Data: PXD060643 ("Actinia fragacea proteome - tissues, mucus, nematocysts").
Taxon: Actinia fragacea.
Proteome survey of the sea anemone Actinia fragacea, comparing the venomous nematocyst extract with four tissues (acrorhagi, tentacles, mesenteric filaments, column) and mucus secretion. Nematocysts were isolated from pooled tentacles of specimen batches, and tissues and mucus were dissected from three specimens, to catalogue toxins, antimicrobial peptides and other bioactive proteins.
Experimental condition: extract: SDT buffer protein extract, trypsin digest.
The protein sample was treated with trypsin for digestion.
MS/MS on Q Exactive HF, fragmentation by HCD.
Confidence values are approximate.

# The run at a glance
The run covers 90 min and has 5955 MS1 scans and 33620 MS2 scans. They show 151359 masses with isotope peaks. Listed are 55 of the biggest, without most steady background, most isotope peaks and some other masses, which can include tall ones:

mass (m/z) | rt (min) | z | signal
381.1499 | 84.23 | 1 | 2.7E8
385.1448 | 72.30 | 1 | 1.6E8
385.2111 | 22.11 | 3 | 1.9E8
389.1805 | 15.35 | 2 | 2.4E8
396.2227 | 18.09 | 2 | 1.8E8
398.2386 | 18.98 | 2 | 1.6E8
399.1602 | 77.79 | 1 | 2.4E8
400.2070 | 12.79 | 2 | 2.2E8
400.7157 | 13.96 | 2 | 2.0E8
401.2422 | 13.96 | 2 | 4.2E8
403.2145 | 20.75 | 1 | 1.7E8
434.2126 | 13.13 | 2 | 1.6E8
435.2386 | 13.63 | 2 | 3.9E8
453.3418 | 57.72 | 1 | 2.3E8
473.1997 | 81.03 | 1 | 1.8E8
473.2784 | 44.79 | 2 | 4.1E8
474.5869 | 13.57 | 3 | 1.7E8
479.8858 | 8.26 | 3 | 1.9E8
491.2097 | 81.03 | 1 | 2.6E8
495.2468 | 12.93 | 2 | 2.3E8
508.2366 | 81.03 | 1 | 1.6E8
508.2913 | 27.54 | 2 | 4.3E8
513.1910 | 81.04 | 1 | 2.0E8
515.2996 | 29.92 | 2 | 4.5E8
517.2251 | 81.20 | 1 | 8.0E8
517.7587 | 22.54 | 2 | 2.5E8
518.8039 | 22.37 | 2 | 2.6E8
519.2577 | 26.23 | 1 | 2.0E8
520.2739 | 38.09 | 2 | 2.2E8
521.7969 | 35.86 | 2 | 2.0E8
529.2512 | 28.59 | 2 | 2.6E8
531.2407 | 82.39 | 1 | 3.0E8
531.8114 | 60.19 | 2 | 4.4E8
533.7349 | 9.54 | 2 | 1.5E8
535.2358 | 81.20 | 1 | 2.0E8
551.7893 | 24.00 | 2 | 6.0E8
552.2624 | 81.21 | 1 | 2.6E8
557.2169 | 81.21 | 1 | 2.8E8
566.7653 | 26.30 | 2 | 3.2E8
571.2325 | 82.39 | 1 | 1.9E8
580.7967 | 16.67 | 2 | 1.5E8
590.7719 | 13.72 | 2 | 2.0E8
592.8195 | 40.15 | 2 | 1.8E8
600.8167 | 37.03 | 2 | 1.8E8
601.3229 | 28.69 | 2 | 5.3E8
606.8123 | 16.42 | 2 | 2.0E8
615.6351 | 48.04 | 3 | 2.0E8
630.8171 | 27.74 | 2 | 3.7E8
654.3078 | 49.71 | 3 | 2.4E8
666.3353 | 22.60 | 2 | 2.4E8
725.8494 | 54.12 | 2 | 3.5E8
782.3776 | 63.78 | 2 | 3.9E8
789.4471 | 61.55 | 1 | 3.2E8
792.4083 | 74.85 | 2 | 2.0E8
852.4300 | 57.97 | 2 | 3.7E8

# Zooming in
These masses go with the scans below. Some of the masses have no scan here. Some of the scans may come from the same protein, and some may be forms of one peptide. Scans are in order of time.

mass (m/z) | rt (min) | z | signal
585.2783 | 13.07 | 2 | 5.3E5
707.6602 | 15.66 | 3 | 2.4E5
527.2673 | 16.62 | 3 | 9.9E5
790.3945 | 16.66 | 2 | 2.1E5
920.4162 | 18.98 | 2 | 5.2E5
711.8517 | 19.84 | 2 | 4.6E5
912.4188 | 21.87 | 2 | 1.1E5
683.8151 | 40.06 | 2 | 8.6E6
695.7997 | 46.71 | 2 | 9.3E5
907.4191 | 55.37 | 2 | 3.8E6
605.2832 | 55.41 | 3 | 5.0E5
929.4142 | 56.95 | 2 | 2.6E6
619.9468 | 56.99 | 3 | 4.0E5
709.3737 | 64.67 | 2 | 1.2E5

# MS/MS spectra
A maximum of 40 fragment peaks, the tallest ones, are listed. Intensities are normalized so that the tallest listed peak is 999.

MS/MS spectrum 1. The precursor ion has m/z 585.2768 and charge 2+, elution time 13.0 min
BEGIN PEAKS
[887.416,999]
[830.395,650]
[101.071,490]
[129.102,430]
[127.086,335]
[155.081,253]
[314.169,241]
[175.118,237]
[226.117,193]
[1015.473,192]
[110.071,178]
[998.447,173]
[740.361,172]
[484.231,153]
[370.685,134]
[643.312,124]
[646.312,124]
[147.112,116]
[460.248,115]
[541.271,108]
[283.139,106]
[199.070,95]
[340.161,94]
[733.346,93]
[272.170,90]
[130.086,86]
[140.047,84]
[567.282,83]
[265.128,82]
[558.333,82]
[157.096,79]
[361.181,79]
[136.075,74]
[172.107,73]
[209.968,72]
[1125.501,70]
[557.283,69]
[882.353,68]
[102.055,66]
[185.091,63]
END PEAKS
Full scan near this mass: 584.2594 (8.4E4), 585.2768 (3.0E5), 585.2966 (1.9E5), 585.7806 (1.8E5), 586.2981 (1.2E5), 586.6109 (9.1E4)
Rank 1: GPQGPSGEVGER 0.99
Source protein: Collagen alpha-1(I) chain-like (LOC116295430, A0A6P8HUN6, Actinia tenebrosa)
Peak assignments:
m/z 101.071: Q immonium
m/z 102.055: E immonium
m/z 127.086: a2
m/z 129.102: internal VG-CO
m/z 155.081: b2
m/z 157.096: internal VG
m/z 175.118: y1
m/z 185.091: internal PS
m/z 226.117: internal PQ
m/z 265.128: b3-H2O
m/z 283.139: b3
m/z 340.161: b4
m/z 361.181: y3
m/z 460.248: y4
m/z 646.312: y6
m/z 733.346: y7
m/z 830.395: y8
m/z 887.416: y9
m/z 998.447: y10-NH3
m/z 1015.473: y10

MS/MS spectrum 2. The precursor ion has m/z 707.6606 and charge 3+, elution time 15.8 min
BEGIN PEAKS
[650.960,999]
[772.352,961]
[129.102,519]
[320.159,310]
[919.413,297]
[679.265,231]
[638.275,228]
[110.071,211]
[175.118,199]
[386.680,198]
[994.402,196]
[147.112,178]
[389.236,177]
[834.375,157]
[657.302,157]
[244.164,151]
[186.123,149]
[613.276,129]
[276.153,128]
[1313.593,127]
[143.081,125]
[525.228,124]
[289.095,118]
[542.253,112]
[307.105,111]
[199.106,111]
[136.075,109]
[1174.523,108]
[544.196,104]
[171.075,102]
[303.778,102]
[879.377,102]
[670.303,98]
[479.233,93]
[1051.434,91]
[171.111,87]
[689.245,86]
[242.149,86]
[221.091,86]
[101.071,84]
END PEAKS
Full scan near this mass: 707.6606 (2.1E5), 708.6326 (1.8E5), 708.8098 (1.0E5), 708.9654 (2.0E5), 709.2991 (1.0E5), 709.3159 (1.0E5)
Rank 1: LGP(ox)P(ox)GPAGEP(ox)GADGKPGEQGER 0.40
Source protein: Collagen alpha-1(I) chain-like (LOC116295430, A0A6P8HUN6, Actinia tenebrosa), if the peptide is right
Peak assignments:
m/z 101.071: Q immonium
m/z 171.111: b2
m/z 175.118: y1
m/z 386.680: y7^2
m/z 479.233: y9^2
m/z 525.228: internal P(ox)GPAGE
m/z 542.253: internal P(ox)GADGK
m/z 613.276: y19^3
m/z 650.960: y20^3
m/z 657.302: y13^2
m/z 772.352: y7
m/z 834.375: y17^2
m/z 919.413: y19^2
m/z 1313.593: y13

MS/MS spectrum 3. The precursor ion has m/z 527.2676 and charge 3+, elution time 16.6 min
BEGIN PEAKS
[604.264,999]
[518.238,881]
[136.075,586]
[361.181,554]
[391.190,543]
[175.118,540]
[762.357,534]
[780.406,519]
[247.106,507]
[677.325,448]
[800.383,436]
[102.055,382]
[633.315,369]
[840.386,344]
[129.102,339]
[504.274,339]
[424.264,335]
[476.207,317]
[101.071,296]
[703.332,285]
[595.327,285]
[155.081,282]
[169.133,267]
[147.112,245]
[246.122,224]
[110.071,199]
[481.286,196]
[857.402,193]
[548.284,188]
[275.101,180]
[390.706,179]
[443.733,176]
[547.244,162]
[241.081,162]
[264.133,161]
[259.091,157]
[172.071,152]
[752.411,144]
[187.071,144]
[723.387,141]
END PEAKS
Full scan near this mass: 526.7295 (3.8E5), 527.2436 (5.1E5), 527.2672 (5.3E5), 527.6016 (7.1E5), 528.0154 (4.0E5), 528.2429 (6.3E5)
Rank 1: RGPIGNQGPVGAN(deam)GER 0.99
Source protein: Collagen alpha-1(I) chain-like (LOC116295430, A0A6P8HUN6, Actinia tenebrosa)
Peak assignments:
m/z 101.071: Q immonium
m/z 102.055: E immonium
m/z 155.081: internal GP
m/z 172.071: internal GN
m/z 175.118: y1
m/z 187.071: internal AN(deam)
m/z 361.181: y3
m/z 390.706: b8^2
m/z 424.264: b4
m/z 476.207: y4
m/z 481.286: b5
m/z 547.244: y5
m/z 595.327: b6
m/z 604.264: y6
m/z 703.332: y7
m/z 723.387: b7
m/z 752.411: a8
m/z 780.406: b8
m/z 800.383: y8
m/z 840.386: y9-NH3
m/z 857.402: y9

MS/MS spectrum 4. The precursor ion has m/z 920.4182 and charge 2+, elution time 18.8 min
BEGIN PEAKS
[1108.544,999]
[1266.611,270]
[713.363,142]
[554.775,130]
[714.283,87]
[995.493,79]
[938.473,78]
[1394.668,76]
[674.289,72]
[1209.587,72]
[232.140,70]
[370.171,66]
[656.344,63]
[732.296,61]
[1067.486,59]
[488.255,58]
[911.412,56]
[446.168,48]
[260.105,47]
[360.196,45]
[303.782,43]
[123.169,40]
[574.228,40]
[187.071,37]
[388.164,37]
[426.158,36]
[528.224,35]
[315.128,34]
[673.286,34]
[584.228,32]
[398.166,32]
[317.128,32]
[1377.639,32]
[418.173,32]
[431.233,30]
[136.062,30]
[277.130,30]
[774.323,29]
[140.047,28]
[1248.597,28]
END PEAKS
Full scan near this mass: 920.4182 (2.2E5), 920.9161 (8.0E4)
Rank 1: GEAGMQGTP(ox)GPQGPAGAQGR 0.99
Source protein: Collagen alpha-1(I) chain-like (LOC116295430, A0A6P8HUN6, Actinia tenebrosa)
Peak assignments:
m/z 187.071: b2
m/z 232.140: y2
m/z 260.105: internal MQ
m/z 315.128: b4
m/z 317.128: internal GMQ
m/z 360.196: y3
m/z 388.164: internal AGMQ
m/z 418.173: a5
m/z 431.233: y4
m/z 446.168: b5
m/z 488.255: y5
m/z 554.775: y12^2
m/z 574.228: b6
m/z 656.344: y7
m/z 713.363: y8
m/z 714.283: b8-H2O
m/z 732.296: b8
m/z 911.412: precursor-H2O^2
m/z 938.473: y10
m/z 995.493: y11
m/z 1108.544: y12
m/z 1209.587: y13
m/z 1248.597: y14-H2O
m/z 1266.611: y14
m/z 1377.639: y15-NH3
m/z 1394.668: y15

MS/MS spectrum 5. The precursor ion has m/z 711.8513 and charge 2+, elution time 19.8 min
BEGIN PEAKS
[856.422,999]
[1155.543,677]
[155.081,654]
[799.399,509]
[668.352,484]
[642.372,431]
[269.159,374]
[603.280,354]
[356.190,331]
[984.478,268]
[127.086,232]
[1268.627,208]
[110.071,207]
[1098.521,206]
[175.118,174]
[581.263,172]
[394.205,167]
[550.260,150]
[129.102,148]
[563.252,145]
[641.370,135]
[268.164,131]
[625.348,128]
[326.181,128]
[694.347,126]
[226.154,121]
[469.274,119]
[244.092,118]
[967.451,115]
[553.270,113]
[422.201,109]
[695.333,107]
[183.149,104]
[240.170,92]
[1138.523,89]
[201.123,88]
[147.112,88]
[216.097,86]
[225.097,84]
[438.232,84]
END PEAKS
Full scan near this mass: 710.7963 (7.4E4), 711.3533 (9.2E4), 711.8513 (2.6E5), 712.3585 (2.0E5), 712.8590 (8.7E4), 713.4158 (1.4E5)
Rank 1: GPIGNQGPVGANGER 0.90
Source protein: Collagen alpha-1(I) chain-like (LOC116295430, A0A6P8HUN6, Actinia tenebrosa)
Peak assignments:
m/z 127.086: a2
m/z 155.081: b2
m/z 175.118: y1
m/z 240.170: a3
m/z 268.164: b3
m/z 422.201: b5-NH3
m/z 550.260: b6-NH3
m/z 603.280: y6
m/z 799.399: y8
m/z 856.422: y9
m/z 967.451: y10-NH3
m/z 984.478: y10
m/z 1098.521: y11
m/z 1138.523: y12-NH3
m/z 1155.543: y12
m/z 1268.627: y13

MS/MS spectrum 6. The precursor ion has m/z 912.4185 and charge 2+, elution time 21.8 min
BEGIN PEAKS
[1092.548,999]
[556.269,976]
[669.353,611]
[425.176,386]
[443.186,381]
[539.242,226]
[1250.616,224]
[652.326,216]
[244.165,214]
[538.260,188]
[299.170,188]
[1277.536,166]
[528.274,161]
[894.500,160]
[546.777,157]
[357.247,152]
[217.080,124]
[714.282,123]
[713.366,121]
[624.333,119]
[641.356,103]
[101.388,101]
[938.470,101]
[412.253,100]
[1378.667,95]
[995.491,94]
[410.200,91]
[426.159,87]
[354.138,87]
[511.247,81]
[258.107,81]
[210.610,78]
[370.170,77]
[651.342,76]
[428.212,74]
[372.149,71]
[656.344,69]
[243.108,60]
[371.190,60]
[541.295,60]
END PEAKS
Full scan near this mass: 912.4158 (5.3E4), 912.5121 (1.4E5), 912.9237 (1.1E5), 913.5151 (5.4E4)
Against scan 4, this peptide measures about 16.00 Da lighter. Recurring here: that scan's y7, y8, y10 and y11. Shifted by that mass, divided by the ion's charge: that scan's y12 to 1092.548, y12^2 to 546.777, y14 to 1250.616, y15 to 1378.667.
Rank 1: GEAGMQGTPGPQGPAGAQGR 0.90
Source protein: Collagen alpha-1(I) chain-like (LOC116295430, A0A6P8HUN6, Actinia tenebrosa)
Peak assignments:
m/z 258.107: b3
m/z 538.260: y12-NH3^2
m/z 546.777: y12^2
m/z 656.344: y7
m/z 713.366: y8
m/z 714.282: b8-H2O
m/z 938.470: y10
m/z 995.491: y11
m/z 1092.548: y12
m/z 1250.616: y14
m/z 1378.667: y15

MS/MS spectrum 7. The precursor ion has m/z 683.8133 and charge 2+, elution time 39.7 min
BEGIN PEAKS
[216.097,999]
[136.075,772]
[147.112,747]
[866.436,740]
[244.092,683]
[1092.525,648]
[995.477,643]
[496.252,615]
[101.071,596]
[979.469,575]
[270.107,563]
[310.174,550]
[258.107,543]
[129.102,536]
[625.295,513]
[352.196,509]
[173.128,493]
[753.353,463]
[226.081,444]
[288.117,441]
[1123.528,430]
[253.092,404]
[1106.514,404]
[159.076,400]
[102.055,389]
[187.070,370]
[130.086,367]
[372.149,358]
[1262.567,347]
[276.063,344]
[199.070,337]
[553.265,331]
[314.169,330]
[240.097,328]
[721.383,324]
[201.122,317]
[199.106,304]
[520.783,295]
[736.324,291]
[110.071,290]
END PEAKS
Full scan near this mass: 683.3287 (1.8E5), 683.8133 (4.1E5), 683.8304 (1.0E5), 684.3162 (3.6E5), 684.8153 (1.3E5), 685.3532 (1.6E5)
Rank 1: NEQELQEWYK 0.99
Source protein: Neurocalcin homolog isoform X1 (LOC116305731, A0A6P8IWQ5, Actinia tenebrosa)
Peak assignments:
m/z 101.071: Q immonium
m/z 102.055: E immonium
m/z 129.102: y1-H2O
m/z 130.086: y1-NH3
m/z 136.075: Y immonium
m/z 147.112: y1
m/z 216.097: a2
m/z 226.081: b2-H2O
m/z 240.097: internal EQ-H2O
m/z 244.092: b2
m/z 258.107: internal EQ
m/z 310.174: y2
m/z 372.149: b3
m/z 496.252: y3
m/z 553.265: y8-H2O^2
m/z 625.295: y4
m/z 736.324: y5-NH3
m/z 753.353: y5
m/z 866.436: y6
m/z 995.477: y7
m/z 1106.514: y8-NH3
m/z 1123.528: y8

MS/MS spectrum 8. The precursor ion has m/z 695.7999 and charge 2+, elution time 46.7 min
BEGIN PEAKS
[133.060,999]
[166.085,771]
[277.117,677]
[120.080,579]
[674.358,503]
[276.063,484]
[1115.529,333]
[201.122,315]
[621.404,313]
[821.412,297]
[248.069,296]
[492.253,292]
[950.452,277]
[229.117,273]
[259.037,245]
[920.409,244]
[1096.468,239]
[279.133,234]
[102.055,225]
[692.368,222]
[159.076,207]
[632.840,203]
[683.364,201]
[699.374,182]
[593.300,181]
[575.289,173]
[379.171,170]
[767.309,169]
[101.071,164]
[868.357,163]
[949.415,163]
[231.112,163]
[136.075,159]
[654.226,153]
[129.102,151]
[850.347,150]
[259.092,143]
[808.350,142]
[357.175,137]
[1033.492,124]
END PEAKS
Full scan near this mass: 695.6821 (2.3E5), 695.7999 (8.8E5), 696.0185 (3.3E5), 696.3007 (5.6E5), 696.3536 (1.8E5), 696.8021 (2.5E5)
Rank 1: DC(cam)PSGHLTVEEF 0.99
Source protein: a variant or close relative of Neurocalcin homolog isoform X1 (LOC116305731, A0A6P8IWQ5, Actinia tenebrosa)
Peak assignments:
m/z 102.055: E immonium
m/z 120.080: F immonium
m/z 166.085: y1
m/z 248.069: a2
m/z 276.063: b2
m/z 277.117: y2-H2O
m/z 379.171: internal PSGH
m/z 492.253: internal PSGHL
m/z 593.300: internal PSGHLT
m/z 654.226: b6
m/z 767.309: b7
m/z 850.347: b8-H2O
m/z 868.357: b8
m/z 949.415: b9-H2O
m/z 1096.468: b10
m/z 1115.529: y10

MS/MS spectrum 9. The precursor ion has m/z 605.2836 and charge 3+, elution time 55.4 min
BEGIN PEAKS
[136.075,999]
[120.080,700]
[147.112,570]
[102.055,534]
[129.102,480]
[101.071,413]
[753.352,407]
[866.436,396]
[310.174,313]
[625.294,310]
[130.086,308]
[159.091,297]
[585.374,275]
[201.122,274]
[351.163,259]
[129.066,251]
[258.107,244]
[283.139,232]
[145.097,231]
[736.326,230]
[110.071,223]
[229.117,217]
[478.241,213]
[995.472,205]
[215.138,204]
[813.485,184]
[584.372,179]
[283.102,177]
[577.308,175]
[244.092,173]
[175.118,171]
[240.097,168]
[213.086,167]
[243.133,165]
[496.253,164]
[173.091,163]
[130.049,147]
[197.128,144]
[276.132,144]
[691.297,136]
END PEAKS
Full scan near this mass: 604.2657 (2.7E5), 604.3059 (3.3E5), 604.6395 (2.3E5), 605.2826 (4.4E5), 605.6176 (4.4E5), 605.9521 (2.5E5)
Relative to scan 7, the neutral mass is about 447.22 Da heavier. Recurring here: scan 7's y1, y2, y3, y4, y5, y6 and y7. Shifted by that mass: that scan's b2 to 691.297 (b6 here).
Rank 1: ATQFNEQELQEWYK 0.99
Source protein: Neurocalcin homolog isoform X1 (LOC116305731, A0A6P8IWQ5, Actinia tenebrosa)
Peak assignments:
m/z 101.071: Q immonium
m/z 102.055: E immonium
m/z 120.080: F immonium
m/z 129.102: y1-H2O
m/z 130.086: y1-NH3
m/z 136.075: Y immonium
m/z 145.097: a2
m/z 147.112: y1
m/z 159.091: W immonium
m/z 173.091: b2
m/z 215.138: internal EL-CO
m/z 240.097: internal EQ-H2O
m/z 243.133: internal EL
m/z 244.092: internal NE
m/z 258.107: internal EQ
m/z 276.132: internal QF
m/z 283.139: b3-H2O
m/z 310.174: y2
m/z 478.241: y3-H2O
m/z 496.253: y3
m/z 625.294: y4
m/z 691.297: b6
m/z 736.326: y5-NH3
m/z 753.352: y5
m/z 866.436: y6
m/z 995.472: y7

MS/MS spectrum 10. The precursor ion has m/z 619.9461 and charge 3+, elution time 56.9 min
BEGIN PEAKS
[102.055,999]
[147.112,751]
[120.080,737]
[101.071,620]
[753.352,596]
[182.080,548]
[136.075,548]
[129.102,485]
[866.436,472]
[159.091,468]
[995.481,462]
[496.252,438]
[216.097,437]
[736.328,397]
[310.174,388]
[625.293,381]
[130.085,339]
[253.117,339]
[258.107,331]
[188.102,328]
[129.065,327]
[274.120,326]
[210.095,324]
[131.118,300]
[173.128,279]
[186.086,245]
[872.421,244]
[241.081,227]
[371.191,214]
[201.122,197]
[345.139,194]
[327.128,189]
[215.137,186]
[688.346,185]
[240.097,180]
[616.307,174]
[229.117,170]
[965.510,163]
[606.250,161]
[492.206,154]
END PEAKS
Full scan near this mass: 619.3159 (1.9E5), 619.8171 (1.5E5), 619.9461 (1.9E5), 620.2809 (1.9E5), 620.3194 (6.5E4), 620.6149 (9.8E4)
Compared with scan 7, the neutral mass is about 491.20 Da heavier. Recurring here: scan 7's y1, y2, y3, y4, y5, y6 and y7.
Rank 1: NTEFNEQELQEWYK 0.99
Source protein: a variant or close relative of Neurocalcin homolog isoform X1 (LOC116305731, A0A6P8IWQ5, Actinia tenebrosa)
Peak assignments:
m/z 101.071: Q immonium
m/z 102.055: E immonium
m/z 120.080: F immonium
m/z 129.102: y1-H2O
m/z 130.085: y1-NH3
m/z 136.075: Y immonium
m/z 147.112: y1
m/z 159.091: W immonium
m/z 188.102: a2
m/z 216.097: b2
m/z 240.097: internal EQ-H2O
m/z 258.107: internal EQ
m/z 310.174: y2
m/z 327.128: b3-H2O
m/z 345.139: b3
m/z 371.191: internal QEL
m/z 492.206: b4
m/z 496.252: y3
m/z 606.250: b5
m/z 625.293: y4
m/z 736.328: y5-NH3
m/z 753.352: y5
m/z 866.436: y6
m/z 995.481: y7

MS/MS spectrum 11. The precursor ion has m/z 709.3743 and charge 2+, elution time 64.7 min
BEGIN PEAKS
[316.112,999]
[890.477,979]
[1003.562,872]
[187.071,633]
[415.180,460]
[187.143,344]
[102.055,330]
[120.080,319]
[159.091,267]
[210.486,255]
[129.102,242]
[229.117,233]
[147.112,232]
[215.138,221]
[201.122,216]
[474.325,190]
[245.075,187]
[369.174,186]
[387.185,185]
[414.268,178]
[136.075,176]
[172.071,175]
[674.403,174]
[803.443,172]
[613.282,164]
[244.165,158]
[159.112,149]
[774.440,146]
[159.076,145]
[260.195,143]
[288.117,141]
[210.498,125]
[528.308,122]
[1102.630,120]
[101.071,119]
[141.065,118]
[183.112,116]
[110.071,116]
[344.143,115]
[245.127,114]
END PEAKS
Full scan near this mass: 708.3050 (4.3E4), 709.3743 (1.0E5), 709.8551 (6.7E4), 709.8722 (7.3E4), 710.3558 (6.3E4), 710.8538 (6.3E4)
Rank 1: ADEVISEAETLLK 0.99
Source protein: Endoplasmic reticulum resident protein 29-like (LOC116287260, A0A6P8HAU3, Actinia tenebrosa)
Peak assignments:
m/z 102.055: E immonium
m/z 129.102: y1-H2O
m/z 147.112: y1
m/z 159.076: a2
m/z 183.112: internal IS-H2O
m/z 187.071: b2
m/z 187.143: internal TL-CO
m/z 201.122: internal IS
m/z 215.138: internal TL
m/z 229.117: internal EV
m/z 245.075: internal DE
m/z 260.195: y2
m/z 288.117: a3
m/z 316.112: b3
m/z 344.143: internal DEV
m/z 387.185: a4
m/z 415.180: b4
m/z 474.325: y4
m/z 674.403: y6
m/z 803.443: y7
m/z 890.477: y8
m/z 1003.562: y9
m/z 1102.630: y10

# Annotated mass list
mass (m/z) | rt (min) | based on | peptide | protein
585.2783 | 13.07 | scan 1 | GPQGPSGEVGER | Collagen alpha-1(I) chain-like (A0A6P8HUN6)
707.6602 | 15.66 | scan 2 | LGP(ox)P(ox)GPAGEP(ox)GADGKPGEQGER (only a guess) | Collagen alpha-1(I) chain-like (A0A6P8HUN6), if the peptide is right
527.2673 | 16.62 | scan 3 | RGPIGNQGPVGAN(deam)GER | Collagen alpha-1(I) chain-like (A0A6P8HUN6)
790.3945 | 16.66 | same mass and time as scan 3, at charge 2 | RGPIGNQGPVGAN(deam)GER | Collagen alpha-1(I) chain-like (A0A6P8HUN6)
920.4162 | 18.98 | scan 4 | GEAGMQGTP(ox)GPQGPAGAQGR | Collagen alpha-1(I) chain-like (A0A6P8HUN6)
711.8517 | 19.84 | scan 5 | GPIGNQGPVGANGER | Collagen alpha-1(I) chain-like (A0A6P8HUN6)
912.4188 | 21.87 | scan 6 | GEAGMQGTPGPQGPAGAQGR | Collagen alpha-1(I) chain-like (A0A6P8HUN6)
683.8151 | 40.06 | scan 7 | NEQELQEWYK | Neurocalcin homolog isoform X1 (A0A6P8IWQ5)
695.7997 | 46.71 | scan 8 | DC(cam)PSGHLTVEEF | a variant or close relative of Neurocalcin homolog isoform X1 (A0A6P8IWQ5)
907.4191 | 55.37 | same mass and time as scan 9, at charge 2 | ATQFNEQELQEWYK | Neurocalcin homolog isoform X1 (A0A6P8IWQ5)
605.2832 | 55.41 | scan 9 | ATQFNEQELQEWYK | Neurocalcin homolog isoform X1 (A0A6P8IWQ5)
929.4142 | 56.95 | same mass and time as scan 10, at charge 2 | NTEFNEQELQEWYK | a variant or close relative of Neurocalcin homolog isoform X1 (A0A6P8IWQ5)
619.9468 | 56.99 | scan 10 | NTEFNEQELQEWYK | a variant or close relative of Neurocalcin homolog isoform X1 (A0A6P8IWQ5)
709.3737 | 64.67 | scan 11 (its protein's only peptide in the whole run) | ADEVISEAETLLK | Endoplasmic reticulum resident protein 29-like (A0A6P8HAU3) (rests on one peptide)

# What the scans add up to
- Scans 1, 3, 4, 5 and 6: 4 peptides of Collagen alpha-1(I) chain-like (LOC116295430, A0A6P8HUN6, Actinia tenebrosa). These scans cover residues 633-652, 1082-1097 and 1164-1175 of its 1457 residues. Scan 2 may belong here too.
- Scans 7, 8, 9 and 10: 4 peptides of Neurocalcin homolog isoform X1 (LOC116305731, A0A6P8IWQ5, Actinia tenebrosa) or of its close relatives.